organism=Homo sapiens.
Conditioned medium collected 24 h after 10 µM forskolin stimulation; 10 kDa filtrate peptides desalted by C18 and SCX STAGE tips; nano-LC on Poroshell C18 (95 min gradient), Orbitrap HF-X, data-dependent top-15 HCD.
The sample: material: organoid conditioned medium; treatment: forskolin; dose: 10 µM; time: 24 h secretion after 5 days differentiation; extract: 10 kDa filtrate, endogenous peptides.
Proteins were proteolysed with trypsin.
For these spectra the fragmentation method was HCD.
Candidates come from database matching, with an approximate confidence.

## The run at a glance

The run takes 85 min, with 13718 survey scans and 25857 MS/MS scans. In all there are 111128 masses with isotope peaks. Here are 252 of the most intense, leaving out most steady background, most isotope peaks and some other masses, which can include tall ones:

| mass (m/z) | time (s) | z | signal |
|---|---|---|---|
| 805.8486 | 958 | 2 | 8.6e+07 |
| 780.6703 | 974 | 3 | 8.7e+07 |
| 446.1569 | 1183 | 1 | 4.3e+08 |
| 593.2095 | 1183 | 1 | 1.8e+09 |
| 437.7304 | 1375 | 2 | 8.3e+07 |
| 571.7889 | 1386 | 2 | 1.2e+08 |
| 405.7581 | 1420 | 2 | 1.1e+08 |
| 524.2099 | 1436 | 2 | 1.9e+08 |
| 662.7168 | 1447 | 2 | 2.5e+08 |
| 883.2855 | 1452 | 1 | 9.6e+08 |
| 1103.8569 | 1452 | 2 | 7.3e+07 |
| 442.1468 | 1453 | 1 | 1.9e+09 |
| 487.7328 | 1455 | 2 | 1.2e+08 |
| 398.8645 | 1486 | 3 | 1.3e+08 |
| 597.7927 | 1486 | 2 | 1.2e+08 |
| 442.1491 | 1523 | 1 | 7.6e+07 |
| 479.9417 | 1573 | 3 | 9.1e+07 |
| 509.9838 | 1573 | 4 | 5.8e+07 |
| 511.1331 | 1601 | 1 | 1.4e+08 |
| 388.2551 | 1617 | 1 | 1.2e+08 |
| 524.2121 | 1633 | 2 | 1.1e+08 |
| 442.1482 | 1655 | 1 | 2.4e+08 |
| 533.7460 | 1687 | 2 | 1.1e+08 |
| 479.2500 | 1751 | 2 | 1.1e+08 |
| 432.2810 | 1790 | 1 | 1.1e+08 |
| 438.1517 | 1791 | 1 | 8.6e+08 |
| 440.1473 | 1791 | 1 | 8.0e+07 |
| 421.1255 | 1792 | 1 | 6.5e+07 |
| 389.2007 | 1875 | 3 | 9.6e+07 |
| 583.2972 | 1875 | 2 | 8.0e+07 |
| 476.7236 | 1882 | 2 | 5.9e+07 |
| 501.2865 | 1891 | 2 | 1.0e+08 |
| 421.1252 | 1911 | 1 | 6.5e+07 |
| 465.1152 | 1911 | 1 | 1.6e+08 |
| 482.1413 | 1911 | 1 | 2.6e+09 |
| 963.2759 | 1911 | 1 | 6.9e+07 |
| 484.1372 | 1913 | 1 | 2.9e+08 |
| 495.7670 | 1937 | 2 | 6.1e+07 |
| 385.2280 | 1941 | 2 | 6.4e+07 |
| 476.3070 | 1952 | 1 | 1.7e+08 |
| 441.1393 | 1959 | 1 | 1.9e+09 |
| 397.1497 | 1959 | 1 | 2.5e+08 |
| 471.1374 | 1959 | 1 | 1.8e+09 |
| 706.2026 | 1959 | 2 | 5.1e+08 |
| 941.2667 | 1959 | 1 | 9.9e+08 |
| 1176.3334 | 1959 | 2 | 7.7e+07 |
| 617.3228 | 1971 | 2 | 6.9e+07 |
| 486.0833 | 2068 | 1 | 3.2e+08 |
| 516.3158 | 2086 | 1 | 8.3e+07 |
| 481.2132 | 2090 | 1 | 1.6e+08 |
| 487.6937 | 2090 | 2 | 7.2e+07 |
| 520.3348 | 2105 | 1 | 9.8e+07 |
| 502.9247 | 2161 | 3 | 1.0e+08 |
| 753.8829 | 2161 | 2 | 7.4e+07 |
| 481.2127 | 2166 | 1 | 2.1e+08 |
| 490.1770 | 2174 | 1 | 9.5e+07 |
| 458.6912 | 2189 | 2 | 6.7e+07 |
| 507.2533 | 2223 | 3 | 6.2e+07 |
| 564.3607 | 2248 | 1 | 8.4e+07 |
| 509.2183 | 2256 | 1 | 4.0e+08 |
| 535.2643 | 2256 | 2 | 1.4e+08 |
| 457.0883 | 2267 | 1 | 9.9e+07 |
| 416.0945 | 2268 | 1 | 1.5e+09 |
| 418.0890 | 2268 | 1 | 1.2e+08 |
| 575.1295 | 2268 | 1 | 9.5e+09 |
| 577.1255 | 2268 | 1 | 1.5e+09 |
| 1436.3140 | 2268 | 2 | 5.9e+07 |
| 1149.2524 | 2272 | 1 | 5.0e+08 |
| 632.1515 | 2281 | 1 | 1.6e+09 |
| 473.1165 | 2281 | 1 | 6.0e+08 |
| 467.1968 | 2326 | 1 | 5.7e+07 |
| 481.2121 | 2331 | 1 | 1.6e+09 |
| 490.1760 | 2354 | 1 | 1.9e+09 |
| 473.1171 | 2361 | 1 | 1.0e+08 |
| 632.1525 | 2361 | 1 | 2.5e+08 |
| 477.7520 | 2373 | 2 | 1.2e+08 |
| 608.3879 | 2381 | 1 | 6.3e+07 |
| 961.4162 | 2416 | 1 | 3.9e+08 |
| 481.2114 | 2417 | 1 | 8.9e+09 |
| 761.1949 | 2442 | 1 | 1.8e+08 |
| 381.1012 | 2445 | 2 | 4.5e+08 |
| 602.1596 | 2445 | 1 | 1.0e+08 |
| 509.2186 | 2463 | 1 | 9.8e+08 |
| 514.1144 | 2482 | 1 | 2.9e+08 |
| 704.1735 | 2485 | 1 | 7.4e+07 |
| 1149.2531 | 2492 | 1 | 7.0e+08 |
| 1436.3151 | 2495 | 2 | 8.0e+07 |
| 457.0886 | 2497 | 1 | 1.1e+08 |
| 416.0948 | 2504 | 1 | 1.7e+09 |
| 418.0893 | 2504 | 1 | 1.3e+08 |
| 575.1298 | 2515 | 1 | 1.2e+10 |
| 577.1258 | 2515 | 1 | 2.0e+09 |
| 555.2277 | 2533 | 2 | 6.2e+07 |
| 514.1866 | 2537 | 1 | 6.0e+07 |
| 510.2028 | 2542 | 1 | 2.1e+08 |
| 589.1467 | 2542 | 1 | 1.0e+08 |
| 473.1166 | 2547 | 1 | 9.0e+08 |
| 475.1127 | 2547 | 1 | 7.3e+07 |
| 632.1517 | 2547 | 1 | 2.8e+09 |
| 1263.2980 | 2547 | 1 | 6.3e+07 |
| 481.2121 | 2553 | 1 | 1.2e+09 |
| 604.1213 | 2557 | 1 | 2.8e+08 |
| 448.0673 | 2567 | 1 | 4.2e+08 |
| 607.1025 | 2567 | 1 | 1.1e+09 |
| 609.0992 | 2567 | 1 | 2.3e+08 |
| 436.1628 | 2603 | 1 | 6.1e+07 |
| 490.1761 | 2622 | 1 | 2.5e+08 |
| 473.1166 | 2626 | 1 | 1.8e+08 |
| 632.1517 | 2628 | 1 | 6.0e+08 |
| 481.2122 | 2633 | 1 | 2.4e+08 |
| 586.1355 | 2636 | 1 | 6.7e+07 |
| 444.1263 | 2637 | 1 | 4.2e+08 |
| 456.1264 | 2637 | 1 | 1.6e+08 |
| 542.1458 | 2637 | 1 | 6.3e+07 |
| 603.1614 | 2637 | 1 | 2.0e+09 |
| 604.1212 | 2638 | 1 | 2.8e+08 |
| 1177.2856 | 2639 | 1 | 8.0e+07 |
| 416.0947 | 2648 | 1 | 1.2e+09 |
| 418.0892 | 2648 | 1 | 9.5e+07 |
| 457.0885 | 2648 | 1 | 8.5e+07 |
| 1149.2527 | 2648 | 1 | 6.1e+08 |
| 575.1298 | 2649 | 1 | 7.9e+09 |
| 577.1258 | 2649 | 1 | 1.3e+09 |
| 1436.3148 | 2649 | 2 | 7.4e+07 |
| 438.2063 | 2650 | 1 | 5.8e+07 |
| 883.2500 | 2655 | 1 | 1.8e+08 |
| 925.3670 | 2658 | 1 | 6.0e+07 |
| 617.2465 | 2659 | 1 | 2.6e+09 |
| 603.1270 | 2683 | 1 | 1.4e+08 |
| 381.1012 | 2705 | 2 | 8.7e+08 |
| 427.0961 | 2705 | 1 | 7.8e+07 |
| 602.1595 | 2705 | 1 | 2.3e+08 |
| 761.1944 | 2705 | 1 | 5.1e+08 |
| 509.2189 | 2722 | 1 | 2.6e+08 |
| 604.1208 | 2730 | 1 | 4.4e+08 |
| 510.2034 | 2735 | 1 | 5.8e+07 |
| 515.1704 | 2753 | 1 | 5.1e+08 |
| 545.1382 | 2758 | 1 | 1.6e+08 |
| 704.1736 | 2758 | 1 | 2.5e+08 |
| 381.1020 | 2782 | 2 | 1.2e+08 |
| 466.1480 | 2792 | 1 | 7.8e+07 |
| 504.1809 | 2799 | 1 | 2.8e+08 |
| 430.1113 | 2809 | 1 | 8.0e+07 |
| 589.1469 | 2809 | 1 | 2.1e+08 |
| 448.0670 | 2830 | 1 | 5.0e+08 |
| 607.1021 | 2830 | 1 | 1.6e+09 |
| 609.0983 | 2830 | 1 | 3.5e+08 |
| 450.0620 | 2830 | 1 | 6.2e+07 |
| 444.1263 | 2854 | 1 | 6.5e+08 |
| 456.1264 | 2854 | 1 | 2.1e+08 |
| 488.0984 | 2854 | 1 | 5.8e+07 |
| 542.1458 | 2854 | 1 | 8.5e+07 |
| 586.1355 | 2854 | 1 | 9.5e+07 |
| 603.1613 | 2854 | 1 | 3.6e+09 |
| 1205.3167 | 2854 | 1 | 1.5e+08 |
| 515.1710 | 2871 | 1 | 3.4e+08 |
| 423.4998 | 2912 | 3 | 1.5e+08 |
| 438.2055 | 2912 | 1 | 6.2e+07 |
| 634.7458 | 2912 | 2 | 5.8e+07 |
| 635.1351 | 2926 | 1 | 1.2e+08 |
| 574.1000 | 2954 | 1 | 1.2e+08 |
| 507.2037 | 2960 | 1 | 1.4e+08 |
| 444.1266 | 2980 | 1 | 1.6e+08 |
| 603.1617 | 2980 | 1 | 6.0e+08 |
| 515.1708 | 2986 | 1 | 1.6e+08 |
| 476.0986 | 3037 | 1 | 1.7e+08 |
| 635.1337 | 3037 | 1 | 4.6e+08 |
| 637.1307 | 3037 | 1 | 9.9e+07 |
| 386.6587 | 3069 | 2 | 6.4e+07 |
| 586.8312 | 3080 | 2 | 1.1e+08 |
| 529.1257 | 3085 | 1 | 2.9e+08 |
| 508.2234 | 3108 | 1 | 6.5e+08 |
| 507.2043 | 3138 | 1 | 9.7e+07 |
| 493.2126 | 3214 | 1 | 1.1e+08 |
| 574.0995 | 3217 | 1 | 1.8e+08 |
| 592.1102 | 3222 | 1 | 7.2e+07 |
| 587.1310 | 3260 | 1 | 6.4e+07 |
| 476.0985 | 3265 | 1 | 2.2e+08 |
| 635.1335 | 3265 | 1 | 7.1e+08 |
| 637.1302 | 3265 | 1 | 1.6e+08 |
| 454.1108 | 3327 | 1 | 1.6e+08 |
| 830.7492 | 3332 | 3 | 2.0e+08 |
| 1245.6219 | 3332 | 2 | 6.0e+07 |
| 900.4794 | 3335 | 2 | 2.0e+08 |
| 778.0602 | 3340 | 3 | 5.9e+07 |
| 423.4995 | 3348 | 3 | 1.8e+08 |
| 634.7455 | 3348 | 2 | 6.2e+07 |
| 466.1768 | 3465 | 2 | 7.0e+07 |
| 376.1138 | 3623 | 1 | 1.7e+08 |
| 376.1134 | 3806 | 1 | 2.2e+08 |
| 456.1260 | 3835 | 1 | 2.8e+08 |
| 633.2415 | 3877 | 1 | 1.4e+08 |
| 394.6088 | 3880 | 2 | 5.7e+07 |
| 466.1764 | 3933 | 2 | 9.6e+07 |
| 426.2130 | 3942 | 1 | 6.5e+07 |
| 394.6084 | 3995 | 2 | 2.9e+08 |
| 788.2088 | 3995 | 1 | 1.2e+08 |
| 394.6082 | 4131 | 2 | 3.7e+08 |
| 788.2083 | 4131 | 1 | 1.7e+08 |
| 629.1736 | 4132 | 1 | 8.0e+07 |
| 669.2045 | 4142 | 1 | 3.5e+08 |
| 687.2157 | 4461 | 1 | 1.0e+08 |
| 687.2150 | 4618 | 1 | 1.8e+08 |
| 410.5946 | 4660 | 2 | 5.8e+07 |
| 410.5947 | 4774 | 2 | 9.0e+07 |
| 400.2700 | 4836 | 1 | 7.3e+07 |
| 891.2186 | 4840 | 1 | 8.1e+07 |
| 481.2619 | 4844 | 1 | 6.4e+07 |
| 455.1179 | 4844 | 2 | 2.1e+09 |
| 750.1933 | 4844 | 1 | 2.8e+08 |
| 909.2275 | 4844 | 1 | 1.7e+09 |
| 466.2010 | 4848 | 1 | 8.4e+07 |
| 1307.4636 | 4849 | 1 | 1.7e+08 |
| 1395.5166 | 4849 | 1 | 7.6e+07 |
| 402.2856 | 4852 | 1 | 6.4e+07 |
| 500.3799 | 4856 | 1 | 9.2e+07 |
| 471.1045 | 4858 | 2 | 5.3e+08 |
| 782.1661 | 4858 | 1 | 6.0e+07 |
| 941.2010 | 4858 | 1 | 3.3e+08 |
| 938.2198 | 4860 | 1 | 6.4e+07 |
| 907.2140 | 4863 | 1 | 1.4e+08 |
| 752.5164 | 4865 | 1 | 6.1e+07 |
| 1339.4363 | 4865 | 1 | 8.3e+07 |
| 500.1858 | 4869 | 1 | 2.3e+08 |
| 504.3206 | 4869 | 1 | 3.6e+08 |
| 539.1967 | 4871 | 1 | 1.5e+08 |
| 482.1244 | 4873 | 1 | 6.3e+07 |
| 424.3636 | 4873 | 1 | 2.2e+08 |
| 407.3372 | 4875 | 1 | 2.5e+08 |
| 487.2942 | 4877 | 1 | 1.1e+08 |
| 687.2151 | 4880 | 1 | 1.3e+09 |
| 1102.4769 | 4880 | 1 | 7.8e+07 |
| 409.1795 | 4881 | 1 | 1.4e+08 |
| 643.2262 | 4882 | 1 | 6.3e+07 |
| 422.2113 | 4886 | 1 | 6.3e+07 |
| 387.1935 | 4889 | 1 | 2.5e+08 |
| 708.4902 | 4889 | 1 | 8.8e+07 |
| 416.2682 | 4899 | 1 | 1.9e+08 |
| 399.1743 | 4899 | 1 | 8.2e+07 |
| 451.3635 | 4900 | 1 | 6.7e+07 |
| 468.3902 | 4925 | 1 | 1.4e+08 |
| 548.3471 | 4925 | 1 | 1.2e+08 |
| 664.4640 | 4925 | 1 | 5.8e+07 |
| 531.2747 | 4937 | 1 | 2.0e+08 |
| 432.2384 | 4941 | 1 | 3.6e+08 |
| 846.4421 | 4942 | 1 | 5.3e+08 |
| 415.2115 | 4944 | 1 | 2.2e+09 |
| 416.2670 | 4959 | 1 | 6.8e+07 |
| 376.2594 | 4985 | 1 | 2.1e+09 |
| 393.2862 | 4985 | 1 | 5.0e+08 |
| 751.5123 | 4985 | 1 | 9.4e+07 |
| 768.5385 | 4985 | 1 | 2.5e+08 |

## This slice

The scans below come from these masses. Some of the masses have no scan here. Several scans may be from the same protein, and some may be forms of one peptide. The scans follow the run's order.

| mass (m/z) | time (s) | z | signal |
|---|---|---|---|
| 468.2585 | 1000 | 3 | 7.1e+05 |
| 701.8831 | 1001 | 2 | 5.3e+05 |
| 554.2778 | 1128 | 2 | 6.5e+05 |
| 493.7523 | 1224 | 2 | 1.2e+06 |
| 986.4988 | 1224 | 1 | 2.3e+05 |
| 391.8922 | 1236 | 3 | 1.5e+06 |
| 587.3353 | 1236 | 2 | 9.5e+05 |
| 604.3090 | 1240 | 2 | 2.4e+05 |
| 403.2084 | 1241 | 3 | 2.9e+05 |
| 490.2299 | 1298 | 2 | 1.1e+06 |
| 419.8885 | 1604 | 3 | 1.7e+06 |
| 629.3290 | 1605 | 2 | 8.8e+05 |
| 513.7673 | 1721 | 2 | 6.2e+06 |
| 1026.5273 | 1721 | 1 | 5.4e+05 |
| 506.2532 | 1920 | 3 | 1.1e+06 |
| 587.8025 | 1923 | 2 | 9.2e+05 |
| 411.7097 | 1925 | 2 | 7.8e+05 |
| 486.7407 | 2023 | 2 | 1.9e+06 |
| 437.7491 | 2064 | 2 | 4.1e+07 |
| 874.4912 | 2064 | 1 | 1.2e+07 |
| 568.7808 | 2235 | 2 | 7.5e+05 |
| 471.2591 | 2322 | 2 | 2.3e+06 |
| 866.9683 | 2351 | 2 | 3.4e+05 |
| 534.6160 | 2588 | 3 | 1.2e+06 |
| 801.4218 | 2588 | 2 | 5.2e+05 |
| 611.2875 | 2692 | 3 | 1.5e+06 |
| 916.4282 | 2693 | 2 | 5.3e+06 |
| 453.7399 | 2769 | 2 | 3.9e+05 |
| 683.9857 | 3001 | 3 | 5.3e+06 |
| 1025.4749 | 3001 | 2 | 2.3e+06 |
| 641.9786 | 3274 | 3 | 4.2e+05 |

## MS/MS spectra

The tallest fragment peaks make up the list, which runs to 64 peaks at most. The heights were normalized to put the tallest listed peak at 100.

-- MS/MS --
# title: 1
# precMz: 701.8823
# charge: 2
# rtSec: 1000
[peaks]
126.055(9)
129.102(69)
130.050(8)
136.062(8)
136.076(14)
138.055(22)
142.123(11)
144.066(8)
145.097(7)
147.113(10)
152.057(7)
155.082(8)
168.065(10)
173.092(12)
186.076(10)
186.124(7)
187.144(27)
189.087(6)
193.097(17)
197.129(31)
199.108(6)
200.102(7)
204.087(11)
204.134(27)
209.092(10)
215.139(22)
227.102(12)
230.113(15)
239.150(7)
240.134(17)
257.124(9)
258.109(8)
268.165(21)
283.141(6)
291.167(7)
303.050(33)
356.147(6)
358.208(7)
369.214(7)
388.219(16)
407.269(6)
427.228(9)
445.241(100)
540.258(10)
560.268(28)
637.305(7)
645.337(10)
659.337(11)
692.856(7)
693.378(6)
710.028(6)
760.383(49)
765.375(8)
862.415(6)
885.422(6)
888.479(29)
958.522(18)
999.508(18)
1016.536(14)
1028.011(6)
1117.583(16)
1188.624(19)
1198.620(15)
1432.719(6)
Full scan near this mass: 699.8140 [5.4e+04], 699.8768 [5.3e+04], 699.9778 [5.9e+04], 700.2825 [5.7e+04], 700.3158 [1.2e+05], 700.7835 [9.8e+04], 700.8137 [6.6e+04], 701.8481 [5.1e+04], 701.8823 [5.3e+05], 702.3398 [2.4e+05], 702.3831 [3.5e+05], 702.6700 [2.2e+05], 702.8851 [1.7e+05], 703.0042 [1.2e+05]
Sequences that fit:
1. ITATQKTVDGPSGK (confidence 0.99)
From: Glyceraldehyde-3-phosphate dehydrogenase (GAPDH, P04406)
Peak labels: 129.102 is y(1)-H2O, 145.097 is internal TA-CO, 147.113 is y(1), 155.082 is internal GP, 173.092 is internal TA, 186.124 is y(2)-H2O, 187.144 is a(2), 197.129 is b(2)-H2O, 204.134 is y(2), 215.139 is b(2), 230.113 is internal TQ, 268.165 is b(3)-H2O, 291.167 is y(3), 358.208 is internal TQK, 369.214 is b(4)-H2O, 388.219 is y(4), 427.228 is y(5)-H2O, 445.241 is y(5), 560.268 is y(6), 645.337 is y(13)++, 659.337 is y(7), 760.383 is y(8), 888.479 is y(9), 958.522 is b(9), 999.508 is y(10)-NH3, 1016.536 is y(10), 1117.583 is y(11), 1188.624 is y(12)

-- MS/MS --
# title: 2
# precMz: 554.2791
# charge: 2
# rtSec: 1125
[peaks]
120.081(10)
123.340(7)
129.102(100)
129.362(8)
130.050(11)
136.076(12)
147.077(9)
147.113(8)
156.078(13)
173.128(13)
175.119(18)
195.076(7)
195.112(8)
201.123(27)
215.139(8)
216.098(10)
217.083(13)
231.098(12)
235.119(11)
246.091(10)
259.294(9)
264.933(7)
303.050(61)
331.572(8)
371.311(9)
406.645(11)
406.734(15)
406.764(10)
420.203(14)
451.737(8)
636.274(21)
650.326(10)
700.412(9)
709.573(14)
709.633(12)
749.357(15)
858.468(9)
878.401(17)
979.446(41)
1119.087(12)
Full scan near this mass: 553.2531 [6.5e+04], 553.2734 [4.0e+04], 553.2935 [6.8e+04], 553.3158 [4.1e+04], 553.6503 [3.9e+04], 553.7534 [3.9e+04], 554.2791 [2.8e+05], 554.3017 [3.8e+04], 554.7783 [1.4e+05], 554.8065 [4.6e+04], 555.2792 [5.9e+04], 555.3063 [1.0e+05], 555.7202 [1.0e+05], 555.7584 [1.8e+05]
Sequences that fit:
1. KTEISEMNR (confidence 0.99)
From: Keratin, type II cytoskeletal 8 (KRT8, P05787) (or a close relative)
Peak labels: 175.119 is y(1), 420.203 is y(3), 636.274 is y(5), 749.357 is y(6), 878.401 is y(7), 979.446 is y(8)

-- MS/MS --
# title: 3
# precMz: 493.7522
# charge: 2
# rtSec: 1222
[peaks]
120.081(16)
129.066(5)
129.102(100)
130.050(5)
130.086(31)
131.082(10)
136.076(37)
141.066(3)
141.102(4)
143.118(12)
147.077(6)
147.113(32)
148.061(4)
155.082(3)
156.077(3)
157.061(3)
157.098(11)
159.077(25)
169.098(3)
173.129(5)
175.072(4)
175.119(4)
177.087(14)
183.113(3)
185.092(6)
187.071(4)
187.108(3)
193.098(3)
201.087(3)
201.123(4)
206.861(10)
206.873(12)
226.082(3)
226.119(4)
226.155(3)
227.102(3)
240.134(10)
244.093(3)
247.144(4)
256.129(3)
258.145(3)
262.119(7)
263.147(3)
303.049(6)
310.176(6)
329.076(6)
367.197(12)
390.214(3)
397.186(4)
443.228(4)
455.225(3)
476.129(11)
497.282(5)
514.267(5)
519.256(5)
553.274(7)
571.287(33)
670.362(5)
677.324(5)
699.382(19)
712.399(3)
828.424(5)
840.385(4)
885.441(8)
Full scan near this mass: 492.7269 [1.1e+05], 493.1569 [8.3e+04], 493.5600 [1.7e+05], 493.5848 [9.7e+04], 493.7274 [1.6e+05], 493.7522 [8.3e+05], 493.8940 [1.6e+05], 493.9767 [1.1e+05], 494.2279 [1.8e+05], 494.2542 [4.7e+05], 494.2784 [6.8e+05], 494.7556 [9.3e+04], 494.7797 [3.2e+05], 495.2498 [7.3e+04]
Sequences that fit:
1. TGEKGFGYK (confidence 0.99)
From: Peptidyl-prolyl cis-trans isomerase A (PPIA, P62937) (or a close relative)
Peak labels: 120.081 is Imm-F, 129.102 is y(1)-H2O, 130.086 is y(1)-NH3, 131.082 is a(2), 136.076 is Imm-Y, 141.066 is b(2)-H2O, 147.113 is y(1), 159.077 is b(2), 187.071 is internal GE, 240.134 is internal EK-H2O, 258.145 is internal EK, 262.119 is internal GFG, 310.176 is y(2), 367.197 is y(3), 390.214 is internal KGFG, 443.228 is y(8)++, 455.225 is b(5)-H2O, 514.267 is y(4), 571.287 is y(5), 677.324 is b(7), 699.382 is y(6), 828.424 is y(7), 840.385 is b(8), 885.441 is y(8)

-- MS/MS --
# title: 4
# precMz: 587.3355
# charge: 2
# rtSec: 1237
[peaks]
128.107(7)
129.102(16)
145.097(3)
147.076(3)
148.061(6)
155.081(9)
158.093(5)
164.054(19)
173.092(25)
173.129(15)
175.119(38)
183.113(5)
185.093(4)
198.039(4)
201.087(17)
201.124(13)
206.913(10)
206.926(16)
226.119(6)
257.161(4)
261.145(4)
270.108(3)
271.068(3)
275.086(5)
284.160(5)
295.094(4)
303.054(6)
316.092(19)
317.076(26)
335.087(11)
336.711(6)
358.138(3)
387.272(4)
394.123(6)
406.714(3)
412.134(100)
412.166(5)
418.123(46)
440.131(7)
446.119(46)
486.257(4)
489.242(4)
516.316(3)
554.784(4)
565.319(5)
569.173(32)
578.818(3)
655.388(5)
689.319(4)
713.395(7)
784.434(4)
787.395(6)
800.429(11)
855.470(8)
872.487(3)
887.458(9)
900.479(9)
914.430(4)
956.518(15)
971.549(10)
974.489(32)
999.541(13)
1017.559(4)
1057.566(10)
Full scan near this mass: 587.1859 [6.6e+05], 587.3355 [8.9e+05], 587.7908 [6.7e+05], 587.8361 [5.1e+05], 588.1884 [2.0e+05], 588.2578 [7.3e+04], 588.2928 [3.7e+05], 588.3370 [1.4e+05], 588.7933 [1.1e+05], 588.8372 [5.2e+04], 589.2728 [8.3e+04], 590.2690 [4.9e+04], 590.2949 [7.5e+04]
Sequences that fit:
1. VTTAEREIVR (confidence 0.99)
From: Actin, alpha skeletal muscle (ACTA1, P68133) (or a close relative)
Peak labels: 158.093 is y(1)-NH3, 173.129 is a(2), 175.119 is y(1), 183.113 is b(2)-H2O, 201.124 is b(2), 257.161 is y(2)-NH3, 284.160 is b(3)-H2O, 336.711 is y(5)++, 387.272 is y(3), 516.316 is y(4), 578.818 is precursor-NH3++, 655.388 is y(5)-NH3, 784.434 is y(6)-NH3, 787.395 is b(7), 855.470 is y(7)-NH3, 872.487 is a(8), 900.479 is b(8), 956.518 is y(8)-NH3, 971.549 is a(9), 999.541 is b(9), 1057.566 is y(9)-NH3

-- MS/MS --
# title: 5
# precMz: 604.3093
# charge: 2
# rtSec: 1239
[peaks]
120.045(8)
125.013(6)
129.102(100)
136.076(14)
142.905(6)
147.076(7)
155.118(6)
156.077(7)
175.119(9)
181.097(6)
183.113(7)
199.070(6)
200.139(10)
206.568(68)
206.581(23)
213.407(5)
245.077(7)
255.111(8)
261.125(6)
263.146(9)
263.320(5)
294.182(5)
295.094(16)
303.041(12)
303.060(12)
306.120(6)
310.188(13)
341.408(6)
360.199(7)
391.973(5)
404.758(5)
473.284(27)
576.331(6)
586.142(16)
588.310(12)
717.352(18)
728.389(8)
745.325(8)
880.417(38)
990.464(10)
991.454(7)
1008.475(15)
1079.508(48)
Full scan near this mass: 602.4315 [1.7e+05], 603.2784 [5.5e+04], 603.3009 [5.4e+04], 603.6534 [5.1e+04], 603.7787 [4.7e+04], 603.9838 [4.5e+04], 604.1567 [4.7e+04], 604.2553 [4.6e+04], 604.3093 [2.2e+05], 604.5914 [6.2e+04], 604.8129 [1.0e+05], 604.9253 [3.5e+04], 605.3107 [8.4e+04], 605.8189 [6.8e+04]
Sequences that fit:
1. KAQYEDIANR (confidence 0.99)
From: Keratin, type II cytoskeletal 8 (KRT8, P05787) (or a close relative)
Peak labels: 136.076 is Imm-Y, 175.119 is y(1), 183.113 is b(2)-NH3, 200.139 is b(2), 310.188 is b(3)-H2O, 360.199 is y(3), 473.284 is y(4), 588.310 is y(5), 717.352 is y(6), 880.417 is y(7), 990.464 is y(8)-H2O, 991.454 is y(8)-NH3, 1008.475 is y(8), 1079.508 is y(9)

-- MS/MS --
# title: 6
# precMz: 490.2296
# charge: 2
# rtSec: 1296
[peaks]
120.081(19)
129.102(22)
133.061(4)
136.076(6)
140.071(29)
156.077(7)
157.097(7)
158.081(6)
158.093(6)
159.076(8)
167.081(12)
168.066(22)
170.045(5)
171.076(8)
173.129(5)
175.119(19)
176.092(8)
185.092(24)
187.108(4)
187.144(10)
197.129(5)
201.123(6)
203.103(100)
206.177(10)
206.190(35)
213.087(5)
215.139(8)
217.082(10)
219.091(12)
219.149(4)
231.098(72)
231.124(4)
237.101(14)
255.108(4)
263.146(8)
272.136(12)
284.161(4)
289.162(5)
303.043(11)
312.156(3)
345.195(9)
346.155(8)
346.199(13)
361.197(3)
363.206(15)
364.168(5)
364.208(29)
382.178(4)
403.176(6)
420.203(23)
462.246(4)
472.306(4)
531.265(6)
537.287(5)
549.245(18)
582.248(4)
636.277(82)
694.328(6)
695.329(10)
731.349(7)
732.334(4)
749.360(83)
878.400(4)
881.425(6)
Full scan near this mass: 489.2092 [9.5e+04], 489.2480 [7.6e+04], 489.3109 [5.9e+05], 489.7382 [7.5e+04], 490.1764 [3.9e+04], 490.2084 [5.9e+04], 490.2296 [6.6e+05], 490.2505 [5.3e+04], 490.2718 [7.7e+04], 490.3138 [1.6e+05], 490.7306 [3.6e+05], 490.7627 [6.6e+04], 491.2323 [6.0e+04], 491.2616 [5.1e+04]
Relative to scan 2, the neutral mass is about 128.10 Da lighter. Shared peaks include scan 2's y(1), y(3), y(5), y(6) and y(7).
Sequences that fit:
1. TEISEMNR (confidence 0.99)
From: Keratin, type II cytoskeletal 8 (KRT8, P05787) (or a close relative)
Peak labels: 158.093 is y(1)-NH3, 173.129 is internal IS-CO, 175.119 is y(1), 201.123 is internal IS, 203.103 is a(2), 213.087 is b(2)-H2O, 217.082 is internal SE, 231.098 is b(2), 272.136 is y(2)-NH3, 289.162 is y(2), 403.176 is y(3)-NH3, 420.203 is y(3), 549.245 is y(4), 636.277 is y(5), 731.349 is y(6)-H2O, 732.334 is y(6)-NH3, 749.360 is y(6), 878.400 is y(7)

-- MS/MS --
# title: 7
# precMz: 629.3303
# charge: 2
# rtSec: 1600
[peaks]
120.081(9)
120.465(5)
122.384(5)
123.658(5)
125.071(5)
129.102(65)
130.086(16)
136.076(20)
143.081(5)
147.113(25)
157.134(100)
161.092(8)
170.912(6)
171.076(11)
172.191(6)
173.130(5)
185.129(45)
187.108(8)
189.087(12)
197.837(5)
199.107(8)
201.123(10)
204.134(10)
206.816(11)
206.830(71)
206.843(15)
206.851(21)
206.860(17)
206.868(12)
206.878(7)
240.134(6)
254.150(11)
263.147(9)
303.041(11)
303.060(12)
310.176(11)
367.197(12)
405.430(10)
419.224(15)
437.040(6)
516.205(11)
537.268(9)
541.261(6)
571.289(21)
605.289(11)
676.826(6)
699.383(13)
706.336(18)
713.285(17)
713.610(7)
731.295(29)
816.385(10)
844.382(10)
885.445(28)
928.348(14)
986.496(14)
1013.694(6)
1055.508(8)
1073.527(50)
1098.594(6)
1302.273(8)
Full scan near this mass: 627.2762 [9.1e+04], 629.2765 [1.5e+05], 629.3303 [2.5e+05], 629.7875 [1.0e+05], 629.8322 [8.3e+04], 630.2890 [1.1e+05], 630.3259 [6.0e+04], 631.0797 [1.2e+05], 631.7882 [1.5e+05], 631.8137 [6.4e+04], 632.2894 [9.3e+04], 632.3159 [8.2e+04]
Compared with scan 3, the neutral mass is about 271.16 Da heavier. Shared peaks include scan 3's y(1), y(2), y(3), y(5), y(6) and y(8).
Sequences that fit:
1. ALSTGEKGFGYK (confidence 0.99)
From: Peptidyl-prolyl cis-trans isomerase A (PPIA, P62937)
Peak labels: 120.081 is Imm-F, 129.102 is y(1)-H2O, 130.086 is y(1)-NH3, 136.076 is Imm-Y, 147.113 is y(1), 157.134 is a(2), 161.092 is internal ST-CO, 171.076 is internal ST-H2O, 173.130 is internal LS-CO, 185.129 is b(2), 189.087 is internal ST, 201.123 is internal LS, 254.150 is b(3)-H2O, 310.176 is y(2), 367.197 is y(3), 537.268 is y(10)++, 541.261 is b(6)-H2O, 571.289 is y(5), 699.383 is y(6), 885.445 is y(8), 986.496 is y(9), 1055.508 is y(10)-H2O, 1073.527 is y(10)

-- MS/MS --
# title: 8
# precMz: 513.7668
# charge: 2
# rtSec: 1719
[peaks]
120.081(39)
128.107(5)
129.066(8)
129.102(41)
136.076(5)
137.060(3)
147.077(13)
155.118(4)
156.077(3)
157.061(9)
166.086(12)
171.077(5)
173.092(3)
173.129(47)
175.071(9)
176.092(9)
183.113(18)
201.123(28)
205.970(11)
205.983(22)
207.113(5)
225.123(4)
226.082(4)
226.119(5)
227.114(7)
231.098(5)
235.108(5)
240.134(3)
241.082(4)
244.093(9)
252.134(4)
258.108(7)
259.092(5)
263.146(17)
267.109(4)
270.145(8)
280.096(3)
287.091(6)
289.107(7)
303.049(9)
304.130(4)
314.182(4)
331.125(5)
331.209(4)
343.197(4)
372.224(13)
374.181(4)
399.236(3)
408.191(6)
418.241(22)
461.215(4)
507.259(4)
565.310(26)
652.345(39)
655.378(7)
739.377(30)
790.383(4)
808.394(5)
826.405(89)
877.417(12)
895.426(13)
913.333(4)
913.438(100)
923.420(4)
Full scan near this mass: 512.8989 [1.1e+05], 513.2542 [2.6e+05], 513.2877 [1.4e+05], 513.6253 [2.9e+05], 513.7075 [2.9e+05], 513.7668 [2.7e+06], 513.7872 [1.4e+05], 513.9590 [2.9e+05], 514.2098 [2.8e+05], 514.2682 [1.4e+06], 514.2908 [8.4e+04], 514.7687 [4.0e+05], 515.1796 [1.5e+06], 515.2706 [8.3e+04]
Sequences that fit:
1. ISSSSFSRVG (confidence 0.99)
From: Keratin, type II cytoskeletal 8 (KRT8, P05787) (or a close relative)
Peak labels: 120.081 is Imm-F, 147.077 is internal SS-CO, 157.061 is internal SS-H2O, 173.129 is a(2), 175.071 is internal SS, 183.113 is b(2)-H2O, 201.123 is b(2), 207.113 is internal SF-CO, 235.108 is internal SF, 270.145 is b(3)-H2O, 314.182 is y(3)-NH3, 331.209 is y(3), 418.241 is y(4), 565.310 is y(5), 652.345 is y(6), 739.377 is y(7), 808.394 is y(8)-H2O, 826.405 is y(8), 895.426 is y(9)-H2O, 913.438 is y(9)

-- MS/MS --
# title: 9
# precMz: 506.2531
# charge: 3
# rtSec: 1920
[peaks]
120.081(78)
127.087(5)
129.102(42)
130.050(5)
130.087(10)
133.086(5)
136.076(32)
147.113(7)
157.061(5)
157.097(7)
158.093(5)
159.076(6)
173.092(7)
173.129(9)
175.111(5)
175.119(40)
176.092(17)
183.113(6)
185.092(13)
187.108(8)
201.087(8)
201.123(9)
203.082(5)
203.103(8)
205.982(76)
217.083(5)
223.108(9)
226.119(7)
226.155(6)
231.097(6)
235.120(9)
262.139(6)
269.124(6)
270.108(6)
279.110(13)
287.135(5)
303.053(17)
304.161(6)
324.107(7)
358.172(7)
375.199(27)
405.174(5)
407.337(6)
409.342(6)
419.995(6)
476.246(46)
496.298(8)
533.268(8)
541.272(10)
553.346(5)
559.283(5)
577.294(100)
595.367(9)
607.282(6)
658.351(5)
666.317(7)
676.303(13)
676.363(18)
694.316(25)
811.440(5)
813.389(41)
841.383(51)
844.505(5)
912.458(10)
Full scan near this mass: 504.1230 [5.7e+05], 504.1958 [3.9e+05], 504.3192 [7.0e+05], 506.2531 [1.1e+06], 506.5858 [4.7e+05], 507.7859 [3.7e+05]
Sequences that fit:
1. TERGYSFVTTAER (confidence 0.99)
From: Actin, alpha skeletal muscle (ACTA1, P68133) (or a close relative)
Peak labels: 120.081 is Imm-F, 136.076 is Imm-Y, 158.093 is y(1)-NH3, 173.092 is internal TA, 173.129 is internal VT-CO, 175.119 is y(1), 183.113 is internal VT-H2O, 201.087 is internal AE, 201.123 is internal VT, 203.103 is a(2), 231.097 is b(2), 287.135 is y(2)-NH3, 304.161 is y(2), 358.172 is y(3)-NH3, 375.199 is y(3), 476.246 is y(4), 559.283 is y(5)-H2O, 577.294 is y(5), 607.282 is b(5), 658.351 is y(6)-H2O, 666.317 is a(6), 676.303 is b(6)-H2O, 676.363 is y(6), 694.316 is b(6), 813.389 is a(7), 841.383 is b(7)

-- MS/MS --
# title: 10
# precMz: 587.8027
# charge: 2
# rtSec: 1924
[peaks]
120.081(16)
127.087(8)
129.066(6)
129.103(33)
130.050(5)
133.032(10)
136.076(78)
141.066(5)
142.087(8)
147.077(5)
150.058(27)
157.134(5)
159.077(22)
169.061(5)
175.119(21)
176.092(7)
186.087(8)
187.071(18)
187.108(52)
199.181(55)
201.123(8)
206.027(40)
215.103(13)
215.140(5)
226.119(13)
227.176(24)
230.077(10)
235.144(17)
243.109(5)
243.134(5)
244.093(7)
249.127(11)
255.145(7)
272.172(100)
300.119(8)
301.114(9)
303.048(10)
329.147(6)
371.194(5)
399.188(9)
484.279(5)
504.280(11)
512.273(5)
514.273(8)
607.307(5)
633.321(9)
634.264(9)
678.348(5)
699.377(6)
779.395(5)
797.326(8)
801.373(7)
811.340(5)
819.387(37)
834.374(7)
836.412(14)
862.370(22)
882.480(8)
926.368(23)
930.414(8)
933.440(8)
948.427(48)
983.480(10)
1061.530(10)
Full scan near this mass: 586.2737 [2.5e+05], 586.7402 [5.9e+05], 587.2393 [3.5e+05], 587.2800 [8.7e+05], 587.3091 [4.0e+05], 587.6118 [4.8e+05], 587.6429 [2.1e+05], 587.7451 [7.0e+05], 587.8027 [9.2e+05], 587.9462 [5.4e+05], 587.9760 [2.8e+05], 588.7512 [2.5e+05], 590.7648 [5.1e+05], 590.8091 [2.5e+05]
Sequences that fit:
1. LLEGEESRLE (confidence 0.99)
From: Keratin, type II cytoskeletal 8 (KRT8, P05787) (or a close relative)
Peak labels: 130.050 is y(1)-H2O, 199.181 is a(2), 227.176 is b(2), 243.134 is y(2)-H2O, 504.280 is y(4), 514.273 is b(9)++, 633.321 is y(5), 801.373 is y(7)-H2O, 819.387 is y(7), 930.414 is y(8)-H2O, 948.427 is y(8)

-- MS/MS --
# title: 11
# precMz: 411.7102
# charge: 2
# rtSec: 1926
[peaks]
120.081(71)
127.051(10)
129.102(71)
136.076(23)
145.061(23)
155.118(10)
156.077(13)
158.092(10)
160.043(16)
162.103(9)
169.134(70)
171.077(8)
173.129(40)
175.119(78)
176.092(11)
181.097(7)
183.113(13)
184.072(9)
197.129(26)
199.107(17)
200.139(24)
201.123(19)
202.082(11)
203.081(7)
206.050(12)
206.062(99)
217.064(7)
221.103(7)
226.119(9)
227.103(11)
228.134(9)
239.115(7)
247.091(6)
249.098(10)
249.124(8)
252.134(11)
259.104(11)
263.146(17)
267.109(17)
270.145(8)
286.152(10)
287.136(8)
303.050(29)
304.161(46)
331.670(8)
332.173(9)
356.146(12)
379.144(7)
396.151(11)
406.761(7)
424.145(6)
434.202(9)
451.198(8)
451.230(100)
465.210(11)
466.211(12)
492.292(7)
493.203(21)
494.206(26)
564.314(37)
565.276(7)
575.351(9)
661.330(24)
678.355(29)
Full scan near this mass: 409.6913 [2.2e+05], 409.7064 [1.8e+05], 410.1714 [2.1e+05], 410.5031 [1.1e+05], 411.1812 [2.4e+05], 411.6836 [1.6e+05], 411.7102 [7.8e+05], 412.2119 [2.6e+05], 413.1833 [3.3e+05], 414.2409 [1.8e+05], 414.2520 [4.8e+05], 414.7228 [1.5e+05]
Sequences that fit:
1. GSNIFER (confidence 0.98)
From: Syndecan-4 (SDC4, P31431)
Peak labels: 120.081 is Imm-F, 127.051 is b(2)-H2O, 145.061 is b(2), 158.092 is y(1)-NH3, 175.119 is y(1), 259.104 is b(3), 286.152 is y(2)-H2O, 287.136 is y(2)-NH3, 304.161 is y(2), 434.202 is y(3)-NH3, 451.230 is y(3), 564.314 is y(4), 661.330 is y(5)-NH3, 678.355 is y(5)

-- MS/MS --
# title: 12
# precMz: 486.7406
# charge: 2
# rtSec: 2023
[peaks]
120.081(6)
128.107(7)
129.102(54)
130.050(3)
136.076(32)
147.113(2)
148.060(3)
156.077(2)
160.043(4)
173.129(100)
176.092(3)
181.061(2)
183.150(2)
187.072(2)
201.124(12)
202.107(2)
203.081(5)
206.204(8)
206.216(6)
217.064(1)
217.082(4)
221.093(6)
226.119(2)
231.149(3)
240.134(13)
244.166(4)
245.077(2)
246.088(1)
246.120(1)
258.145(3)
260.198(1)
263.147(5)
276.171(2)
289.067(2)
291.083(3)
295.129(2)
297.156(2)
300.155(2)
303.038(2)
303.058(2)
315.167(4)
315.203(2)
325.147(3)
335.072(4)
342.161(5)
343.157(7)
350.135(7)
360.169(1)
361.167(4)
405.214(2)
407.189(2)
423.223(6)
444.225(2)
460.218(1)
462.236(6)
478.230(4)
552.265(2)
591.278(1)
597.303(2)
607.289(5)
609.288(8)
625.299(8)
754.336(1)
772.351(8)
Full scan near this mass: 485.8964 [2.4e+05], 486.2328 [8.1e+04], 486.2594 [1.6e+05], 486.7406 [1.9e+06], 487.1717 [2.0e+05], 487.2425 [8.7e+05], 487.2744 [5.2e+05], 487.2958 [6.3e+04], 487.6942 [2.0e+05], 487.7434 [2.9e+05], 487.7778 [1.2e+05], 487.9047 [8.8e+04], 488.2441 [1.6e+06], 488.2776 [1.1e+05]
Sequences that fit:
1. SIYGEKFE (confidence 0.99)
From: Peptidyl-prolyl cis-trans isomerase A (PPIA, P62937) (or a close relative)
Peak labels: 120.081 is Imm-F, 130.050 is y(1)-H2O, 136.076 is Imm-Y, 148.060 is y(1), 173.129 is a(2), 187.072 is internal GE, 201.124 is b(2), 221.093 is internal YG, 240.134 is internal EK-H2O, 258.145 is internal EK, 276.171 is internal KF, 295.129 is y(2), 297.156 is internal GEK-H2O, 315.167 is internal GEK, 350.135 is internal YGE, 405.214 is y(3)-H2O, 423.223 is y(3), 462.236 is internal GEKF, 478.230 is internal YGEK, 552.265 is y(4), 591.278 is y(5)-H2O, 609.288 is y(5), 754.336 is y(6)-H2O, 772.351 is y(6)

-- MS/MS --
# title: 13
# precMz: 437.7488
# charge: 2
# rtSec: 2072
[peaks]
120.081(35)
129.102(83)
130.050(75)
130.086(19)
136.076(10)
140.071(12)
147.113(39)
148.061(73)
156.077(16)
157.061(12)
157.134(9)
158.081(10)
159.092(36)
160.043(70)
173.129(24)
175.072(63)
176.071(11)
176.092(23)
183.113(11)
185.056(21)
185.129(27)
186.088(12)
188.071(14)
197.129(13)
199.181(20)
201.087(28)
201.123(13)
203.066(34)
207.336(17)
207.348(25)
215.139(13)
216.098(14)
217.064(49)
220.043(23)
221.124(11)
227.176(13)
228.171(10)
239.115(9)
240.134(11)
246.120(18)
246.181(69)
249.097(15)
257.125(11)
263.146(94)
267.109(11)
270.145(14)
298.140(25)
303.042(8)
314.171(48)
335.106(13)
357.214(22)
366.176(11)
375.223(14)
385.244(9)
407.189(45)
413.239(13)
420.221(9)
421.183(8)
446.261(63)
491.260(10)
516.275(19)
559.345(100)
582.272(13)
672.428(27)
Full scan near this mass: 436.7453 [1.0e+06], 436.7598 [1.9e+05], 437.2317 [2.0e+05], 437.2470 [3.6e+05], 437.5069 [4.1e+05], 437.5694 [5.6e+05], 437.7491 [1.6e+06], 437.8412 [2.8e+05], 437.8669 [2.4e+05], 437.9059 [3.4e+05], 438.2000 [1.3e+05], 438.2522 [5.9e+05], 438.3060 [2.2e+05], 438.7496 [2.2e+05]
Sequences that fit:
1. DSIIAEVK (confidence 0.99)
From: Keratin, type II cytoskeletal 8 (KRT8, P05787) (or a close relative)
Peak labels: 129.102 is y(1)-H2O, 130.086 is y(1)-NH3, 147.113 is y(1), 175.072 is a(2), 185.056 is b(2)-H2O, 203.066 is b(2), 228.171 is y(2)-H2O, 246.181 is y(2), 298.140 is b(3)-H2O, 314.171 is internal IAE, 357.214 is y(3)-H2O, 375.223 is y(3), 385.244 is internal SIIA, 413.239 is internal IAEV, 446.261 is y(4), 559.345 is y(5), 672.428 is y(6)

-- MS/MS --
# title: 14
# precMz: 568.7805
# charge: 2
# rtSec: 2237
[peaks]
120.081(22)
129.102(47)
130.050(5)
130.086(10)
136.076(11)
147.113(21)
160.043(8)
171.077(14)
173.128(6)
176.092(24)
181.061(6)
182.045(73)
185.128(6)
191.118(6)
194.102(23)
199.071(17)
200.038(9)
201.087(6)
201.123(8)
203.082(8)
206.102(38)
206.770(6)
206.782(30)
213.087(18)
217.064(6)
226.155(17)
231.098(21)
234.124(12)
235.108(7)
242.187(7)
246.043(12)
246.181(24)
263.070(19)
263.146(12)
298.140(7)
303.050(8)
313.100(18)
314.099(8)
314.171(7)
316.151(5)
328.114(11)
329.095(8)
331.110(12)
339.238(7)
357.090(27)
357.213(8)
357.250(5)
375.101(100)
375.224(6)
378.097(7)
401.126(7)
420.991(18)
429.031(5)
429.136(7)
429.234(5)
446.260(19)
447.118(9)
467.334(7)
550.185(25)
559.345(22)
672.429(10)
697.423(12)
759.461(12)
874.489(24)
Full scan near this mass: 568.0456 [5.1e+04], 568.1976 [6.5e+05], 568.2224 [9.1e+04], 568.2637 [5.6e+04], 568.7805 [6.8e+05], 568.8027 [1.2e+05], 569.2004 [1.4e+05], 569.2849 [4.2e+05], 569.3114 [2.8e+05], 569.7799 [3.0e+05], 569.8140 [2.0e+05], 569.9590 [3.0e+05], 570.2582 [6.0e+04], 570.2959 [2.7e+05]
Against scan 13, the neutral mass is about 262.06 Da heavier. Recurring here: scan 13's y(1), y(2), y(3), y(4), y(5) and y(6).
Sequences that fit:
1. DM(ox)DSIIAEVK (confidence 0.99)
From: Keratin, type II cytoskeletal 8 (KRT8, P05787) (or a close relative)
Peak labels: 129.102 is y(1)-H2O, 130.086 is y(1)-NH3, 147.113 is y(1), 199.071 is b(2)-CH4SO, 246.181 is y(2), 263.070 is b(2), 314.099 is b(3)-CH4SO, 357.213 is y(3)-H2O, 375.224 is y(3), 378.097 is b(3), 429.234 is y(4)-NH3, 446.260 is y(4), 447.118 is b(4)-H2O, 559.345 is y(5), 672.429 is y(6), 759.461 is y(7), 874.489 is y(8)

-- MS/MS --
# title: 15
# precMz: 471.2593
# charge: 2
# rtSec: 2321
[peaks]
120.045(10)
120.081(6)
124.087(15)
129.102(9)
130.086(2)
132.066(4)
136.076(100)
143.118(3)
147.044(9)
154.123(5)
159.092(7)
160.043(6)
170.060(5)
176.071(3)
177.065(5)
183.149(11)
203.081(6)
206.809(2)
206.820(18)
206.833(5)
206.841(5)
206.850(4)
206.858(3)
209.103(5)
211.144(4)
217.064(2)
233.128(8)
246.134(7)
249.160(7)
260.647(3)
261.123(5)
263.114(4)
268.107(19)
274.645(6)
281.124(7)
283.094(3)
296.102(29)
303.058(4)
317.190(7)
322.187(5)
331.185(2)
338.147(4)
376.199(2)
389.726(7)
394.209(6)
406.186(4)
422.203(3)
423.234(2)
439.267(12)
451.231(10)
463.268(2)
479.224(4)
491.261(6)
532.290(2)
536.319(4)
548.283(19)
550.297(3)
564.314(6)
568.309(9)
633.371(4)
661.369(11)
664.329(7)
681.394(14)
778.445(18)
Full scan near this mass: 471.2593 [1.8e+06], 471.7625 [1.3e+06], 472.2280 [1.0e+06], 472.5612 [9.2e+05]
Sequences that fit:
1. YPIEHGII (confidence 0.98)
From: Actin, alpha skeletal muscle (ACTA1, P68133) (or a close relative)
Peak labels: 136.076 is Imm-Y, 233.128 is a(2), 261.123 is b(2), 389.726 is y(7)++, 439.267 is y(4), 550.297 is y(5)-H2O, 568.309 is y(5), 681.394 is y(6), 778.445 is y(7)

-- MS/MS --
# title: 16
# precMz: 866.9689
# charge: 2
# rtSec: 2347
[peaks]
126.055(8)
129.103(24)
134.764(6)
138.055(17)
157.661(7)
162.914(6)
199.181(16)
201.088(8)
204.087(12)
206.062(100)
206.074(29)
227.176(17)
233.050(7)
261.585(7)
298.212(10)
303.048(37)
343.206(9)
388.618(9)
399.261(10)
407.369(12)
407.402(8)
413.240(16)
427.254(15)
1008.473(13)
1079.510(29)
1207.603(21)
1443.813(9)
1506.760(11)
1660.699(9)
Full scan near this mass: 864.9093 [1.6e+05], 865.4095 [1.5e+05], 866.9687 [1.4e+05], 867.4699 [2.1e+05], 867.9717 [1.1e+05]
Sequences that fit:
1. IIAEVKAQYEDIANR (confidence 0.90)
From: Keratin, type II cytoskeletal 8 (KRT8, P05787) (or a close relative)
Peak labels: 199.181 is a(2), 227.176 is b(2), 298.212 is b(3), 399.261 is a(4), 413.240 is internal IAEV, 427.254 is b(4), 1008.473 is y(8), 1079.510 is y(9), 1207.603 is y(10), 1506.760 is y(13)

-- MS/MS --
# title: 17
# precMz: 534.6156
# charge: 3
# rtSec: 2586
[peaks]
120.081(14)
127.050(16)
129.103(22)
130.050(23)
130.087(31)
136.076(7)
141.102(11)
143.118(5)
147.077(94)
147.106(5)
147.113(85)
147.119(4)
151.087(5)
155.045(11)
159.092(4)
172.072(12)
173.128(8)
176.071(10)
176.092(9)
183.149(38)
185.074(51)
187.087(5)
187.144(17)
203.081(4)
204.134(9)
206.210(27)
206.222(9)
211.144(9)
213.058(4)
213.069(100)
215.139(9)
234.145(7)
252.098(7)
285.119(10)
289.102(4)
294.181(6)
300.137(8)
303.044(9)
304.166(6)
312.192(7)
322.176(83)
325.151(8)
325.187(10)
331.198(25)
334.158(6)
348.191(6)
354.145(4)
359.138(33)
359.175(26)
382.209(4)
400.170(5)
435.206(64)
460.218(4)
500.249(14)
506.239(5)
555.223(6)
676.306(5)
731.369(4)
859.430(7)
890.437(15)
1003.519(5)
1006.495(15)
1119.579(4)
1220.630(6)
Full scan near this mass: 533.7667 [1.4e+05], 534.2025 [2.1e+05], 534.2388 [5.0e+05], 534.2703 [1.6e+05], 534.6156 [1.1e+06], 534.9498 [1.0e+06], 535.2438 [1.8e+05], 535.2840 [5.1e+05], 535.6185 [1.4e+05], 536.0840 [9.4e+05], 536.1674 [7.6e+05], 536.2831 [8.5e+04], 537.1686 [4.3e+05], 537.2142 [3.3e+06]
Sequences that fit:
1. GNPITIFQERDPSK (confidence 0.99)
From: Glyceraldehyde-3-phosphate dehydrogenase (GAPDH, P04406)
Peak labels: 120.081 is Imm-F, 129.103 is y(1)-H2O, 130.087 is y(1)-NH3, 147.113 is y(1), 155.045 is b(2)-NH3, 172.072 is b(2), 234.145 is y(2), 252.098 is b(3)-NH3, 294.181 is internal PIT-H2O, 312.192 is internal PIT, 325.187 is internal NPI, 331.198 is y(3), 382.209 is b(4), 731.369 is y(6), 859.430 is y(7), 1006.495 is y(8), 1119.579 is y(9), 1220.630 is y(10)

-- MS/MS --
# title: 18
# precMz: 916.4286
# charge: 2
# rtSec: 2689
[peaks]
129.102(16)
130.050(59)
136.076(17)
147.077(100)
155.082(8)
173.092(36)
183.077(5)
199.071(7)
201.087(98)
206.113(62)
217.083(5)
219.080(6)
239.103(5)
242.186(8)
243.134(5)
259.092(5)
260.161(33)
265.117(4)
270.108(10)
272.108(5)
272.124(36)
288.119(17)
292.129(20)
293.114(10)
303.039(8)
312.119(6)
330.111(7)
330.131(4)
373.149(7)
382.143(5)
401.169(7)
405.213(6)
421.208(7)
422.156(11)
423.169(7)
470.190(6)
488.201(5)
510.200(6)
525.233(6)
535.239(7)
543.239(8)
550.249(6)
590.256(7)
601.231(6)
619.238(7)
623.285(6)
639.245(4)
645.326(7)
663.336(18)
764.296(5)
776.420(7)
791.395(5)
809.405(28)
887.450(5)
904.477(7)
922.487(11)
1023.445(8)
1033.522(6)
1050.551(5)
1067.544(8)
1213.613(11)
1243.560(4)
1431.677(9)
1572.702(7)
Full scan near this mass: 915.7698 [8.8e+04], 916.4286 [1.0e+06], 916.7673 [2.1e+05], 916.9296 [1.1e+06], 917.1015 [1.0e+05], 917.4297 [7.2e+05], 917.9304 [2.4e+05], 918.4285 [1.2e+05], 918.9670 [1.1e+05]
Sequences that fit:
1. AEAESMYQIKYEELQ (confidence 0.99)
From: Keratin, type II cytoskeletal 8 (KRT8, P05787) (or a close relative)
Peak labels: 130.050 is y(1)-NH3, 136.076 is Imm-Y, 147.077 is y(1), 173.092 is a(2), 183.077 is b(2)-H2O, 199.071 is internal ES-H2O, 201.087 is b(2), 217.083 is internal ES, 219.080 is internal SM, 242.186 is internal IK, 243.134 is y(2)-NH3, 259.092 is internal EE, 260.161 is y(2), 265.117 is internal YE-CO, 270.108 is internal AES-H2O, 272.124 is b(3), 288.119 is internal AES, 292.129 is internal YQ, 293.114 is internal YE, 312.119 is internal EAE-H2O, 330.131 is internal EAE, 382.143 is internal SMY, 401.169 is b(4), 405.213 is internal YQI, 421.208 is internal KYE, 422.156 is internal YEE, 423.169 is internal MYQ, 470.190 is b(5)-H2O, 488.201 is b(5), 510.200 is internal SMYQ, 535.239 is internal YEEL, 550.249 is internal KYEE, 601.231 is b(6)-H2O, 619.238 is b(6), 764.296 is b(7)-H2O, 791.395 is y(6)-H2O, 809.405 is y(6), 904.477 is y(7)-H2O, 922.487 is y(7), 1023.445 is b(9), 1033.522 is y(8)-NH3, 1050.551 is y(8), 1213.613 is y(9), 1431.677 is y(11), 1572.702 is b(13)

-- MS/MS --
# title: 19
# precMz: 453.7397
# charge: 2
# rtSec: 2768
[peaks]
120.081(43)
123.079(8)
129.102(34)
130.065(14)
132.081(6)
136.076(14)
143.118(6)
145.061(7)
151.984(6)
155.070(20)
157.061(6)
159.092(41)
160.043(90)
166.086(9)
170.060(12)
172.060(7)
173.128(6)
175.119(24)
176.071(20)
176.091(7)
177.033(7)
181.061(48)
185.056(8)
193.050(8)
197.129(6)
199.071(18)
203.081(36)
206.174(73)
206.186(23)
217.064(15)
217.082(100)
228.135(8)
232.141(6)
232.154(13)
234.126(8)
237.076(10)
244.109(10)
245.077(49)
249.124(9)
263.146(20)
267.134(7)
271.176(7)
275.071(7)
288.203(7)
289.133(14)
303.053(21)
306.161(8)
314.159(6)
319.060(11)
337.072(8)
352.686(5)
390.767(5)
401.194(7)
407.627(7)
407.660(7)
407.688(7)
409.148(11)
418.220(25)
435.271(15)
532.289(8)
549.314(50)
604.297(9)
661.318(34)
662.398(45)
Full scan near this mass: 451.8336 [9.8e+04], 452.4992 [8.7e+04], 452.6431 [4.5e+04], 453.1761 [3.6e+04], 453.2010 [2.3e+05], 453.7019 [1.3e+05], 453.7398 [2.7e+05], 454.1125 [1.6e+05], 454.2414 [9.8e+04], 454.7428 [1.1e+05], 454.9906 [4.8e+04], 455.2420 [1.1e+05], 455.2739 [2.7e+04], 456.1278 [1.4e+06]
Sequences that fit:
1. DEINFLR (confidence 0.99)
From: Keratin, type II cytoskeletal 8 (KRT8, P05787) (or a close relative)
Peak labels: 120.081 is Imm-F, 175.119 is y(1), 217.082 is a(2), 245.077 is b(2), 271.176 is y(2)-NH3, 288.203 is y(2), 435.271 is y(3), 532.289 is y(4)-NH3, 549.314 is y(4), 662.398 is y(5)

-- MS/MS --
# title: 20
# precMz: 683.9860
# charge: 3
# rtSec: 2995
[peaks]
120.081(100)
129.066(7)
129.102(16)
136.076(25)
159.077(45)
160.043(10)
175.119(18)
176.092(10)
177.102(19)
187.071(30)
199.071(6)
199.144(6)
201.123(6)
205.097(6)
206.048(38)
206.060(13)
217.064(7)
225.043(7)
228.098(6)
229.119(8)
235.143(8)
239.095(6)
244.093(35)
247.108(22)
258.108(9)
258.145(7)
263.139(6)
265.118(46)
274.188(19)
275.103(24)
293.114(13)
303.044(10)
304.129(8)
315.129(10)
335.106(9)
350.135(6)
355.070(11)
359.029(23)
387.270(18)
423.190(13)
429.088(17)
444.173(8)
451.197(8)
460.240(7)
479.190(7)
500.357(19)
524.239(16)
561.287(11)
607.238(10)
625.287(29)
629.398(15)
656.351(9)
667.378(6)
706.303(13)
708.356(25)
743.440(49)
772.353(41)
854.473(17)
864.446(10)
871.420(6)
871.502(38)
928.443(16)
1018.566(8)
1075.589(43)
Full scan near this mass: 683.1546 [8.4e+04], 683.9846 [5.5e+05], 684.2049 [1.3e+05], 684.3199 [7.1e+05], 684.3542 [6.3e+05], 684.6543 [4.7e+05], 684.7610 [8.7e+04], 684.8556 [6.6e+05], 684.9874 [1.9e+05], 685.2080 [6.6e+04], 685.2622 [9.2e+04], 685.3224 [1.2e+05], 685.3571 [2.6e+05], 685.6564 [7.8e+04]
Sequences that fit:
1. DAGAEYVVESTGVFTTM(ox)EK (confidence 0.99)
From: Glyceraldehyde-3-phosphate dehydrogenase (GAPDH, P04406)
Peak labels: 120.081 is Imm-F, 129.102 is y(1)-H2O, 136.076 is Imm-Y, 159.077 is a(2), 187.071 is b(2), 244.093 is b(3), 258.108 is internal GAE, 258.145 is y(2)-H2O, 315.129 is b(4), 350.135 is internal TTM(ox), 423.190 is y(3), 444.173 is b(5), 460.240 is y(4)-CH4SO, 524.239 is y(4), 561.287 is y(5)-CH4SO, 607.238 is b(6), 625.287 is y(5), 706.303 is b(7), 708.356 is y(6)-CH4SO, 772.353 is y(6), 864.446 is y(8)-CH4SO, 871.420 is y(7), 928.443 is y(8)

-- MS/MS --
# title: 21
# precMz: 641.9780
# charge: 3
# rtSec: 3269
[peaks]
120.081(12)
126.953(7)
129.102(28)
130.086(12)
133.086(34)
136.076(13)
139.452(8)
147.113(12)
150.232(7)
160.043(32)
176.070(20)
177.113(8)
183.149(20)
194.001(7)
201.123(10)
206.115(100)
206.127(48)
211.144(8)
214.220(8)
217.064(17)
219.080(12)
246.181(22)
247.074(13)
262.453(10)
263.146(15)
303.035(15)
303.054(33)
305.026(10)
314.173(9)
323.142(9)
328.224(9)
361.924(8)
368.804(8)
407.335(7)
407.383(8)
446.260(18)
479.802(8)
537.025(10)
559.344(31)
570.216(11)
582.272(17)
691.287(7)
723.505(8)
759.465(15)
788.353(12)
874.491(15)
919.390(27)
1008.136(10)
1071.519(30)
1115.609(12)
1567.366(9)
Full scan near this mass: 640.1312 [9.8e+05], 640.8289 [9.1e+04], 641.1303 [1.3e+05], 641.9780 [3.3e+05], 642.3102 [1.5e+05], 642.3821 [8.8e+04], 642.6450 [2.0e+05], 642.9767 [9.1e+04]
Relative to scan 13, the neutral mass is about 1049.43 Da heavier. Recurring here: that scan's y(1), y(2), y(4) and y(5).
Sequences that fit:
1. MDNSRSLDMDSIIAEVK (confidence 0.99)
From: Keratin, type II cytoskeletal 8 (KRT8, P05787) (or a close relative)
Peak labels: 129.102 is y(1)-H2O, 130.086 is y(1)-NH3, 147.113 is y(1), 219.080 is a(2), 246.181 is y(2), 247.074 is b(2), 314.173 is internal IAE, 446.260 is y(4), 559.344 is y(5), 691.287 is b(6), 759.465 is y(7), 874.491 is y(8), 919.390 is b(8)

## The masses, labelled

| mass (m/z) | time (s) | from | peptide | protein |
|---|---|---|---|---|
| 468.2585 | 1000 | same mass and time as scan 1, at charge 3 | ITATQKTVDGPSGK | GAPDH |
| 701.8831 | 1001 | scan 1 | ITATQKTVDGPSGK | GAPDH |
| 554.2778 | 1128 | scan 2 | KTEISEMNR | KRT8 (or a close relative) |
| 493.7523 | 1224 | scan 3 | TGEKGFGYK | PPIA (or a close relative) |
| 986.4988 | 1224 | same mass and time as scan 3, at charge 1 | TGEKGFGYK | PPIA (or a close relative) |
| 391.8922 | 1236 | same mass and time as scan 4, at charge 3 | VTTAEREIVR | ACTA1 (or a close relative) |
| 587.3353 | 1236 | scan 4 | VTTAEREIVR | ACTA1 (or a close relative) |
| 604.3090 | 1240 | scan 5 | KAQYEDIANR | KRT8 (or a close relative) |
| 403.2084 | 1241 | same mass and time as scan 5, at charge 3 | KAQYEDIANR | KRT8 (or a close relative) |
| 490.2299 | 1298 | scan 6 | TEISEMNR | KRT8 (or a close relative) |
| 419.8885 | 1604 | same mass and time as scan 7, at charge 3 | ALSTGEKGFGYK | PPIA |
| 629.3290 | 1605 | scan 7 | ALSTGEKGFGYK | PPIA |
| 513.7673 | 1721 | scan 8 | ISSSSFSRVG | KRT8 (or a close relative) |
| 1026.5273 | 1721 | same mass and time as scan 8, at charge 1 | ISSSSFSRVG | KRT8 (or a close relative) |
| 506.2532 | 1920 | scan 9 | TERGYSFVTTAER | ACTA1 (or a close relative) |
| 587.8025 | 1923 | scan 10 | LLEGEESRLE | KRT8 (or a close relative) |
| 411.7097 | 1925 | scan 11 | GSNIFER | SDC4 |
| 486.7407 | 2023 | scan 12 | SIYGEKFE | PPIA (or a close relative) |
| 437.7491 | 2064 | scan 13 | DSIIAEVK | KRT8 (or a close relative) |
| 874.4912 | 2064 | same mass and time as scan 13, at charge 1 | DSIIAEVK | KRT8 (or a close relative) |
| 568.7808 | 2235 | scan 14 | DM(ox)DSIIAEVK | KRT8 (or a close relative) |
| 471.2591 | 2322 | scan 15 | YPIEHGII | ACTA1 (or a close relative) |
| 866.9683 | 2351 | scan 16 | IIAEVKAQYEDIANR | KRT8 (or a close relative) |
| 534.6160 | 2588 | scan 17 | GNPITIFQERDPSK | GAPDH |
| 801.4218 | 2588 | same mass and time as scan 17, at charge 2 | GNPITIFQERDPSK | GAPDH |
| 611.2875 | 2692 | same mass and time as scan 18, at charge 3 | AEAESMYQIKYEELQ | KRT8 (or a close relative) |
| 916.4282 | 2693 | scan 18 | AEAESMYQIKYEELQ | KRT8 (or a close relative) |
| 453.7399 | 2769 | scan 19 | DEINFLR | KRT8 (or a close relative) |
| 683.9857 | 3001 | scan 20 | DAGAEYVVESTGVFTTM(ox)EK | GAPDH |
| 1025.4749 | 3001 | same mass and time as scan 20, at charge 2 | DAGAEYVVESTGVFTTM(ox)EK | GAPDH |
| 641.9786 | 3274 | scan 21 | MDNSRSLDMDSIIAEVK | KRT8 (or a close relative) |

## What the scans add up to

- Scans 1, 17 and 20: 3 peptides of Glyceraldehyde-3-phosphate dehydrogenase (GAPDH, P04406). These scans cover residues 71-84, 89-107 and 181-194 of its 335 residues.
- Scans 2, 5, 6, 8, 10, 13, 14, 16, 18, 19 and 21: 11 peptides of Keratin, type II cytoskeletal 8 (KRT8, P05787). These scans cover residues 33-42, 219-225, 248-273, 276-290, 304-312 and 394-403 of its 483 residues. 4 of the peptides could also come from a close relative.
- Scans 3, 7 and 12: 3 peptides of Peptidyl-prolyl cis-trans isomerase A (PPIA, P62937). These scans cover residues 38-49 and 77-84 of its 165 residues. 2 of the peptides could also come from a close relative.
- Scans 4, 9 and 15: 3 peptides of Actin, alpha skeletal muscle (ACTA1, P68133). These scans cover residues 71-78 and 196-212 of its 377 residues. Each could also come from a close relative.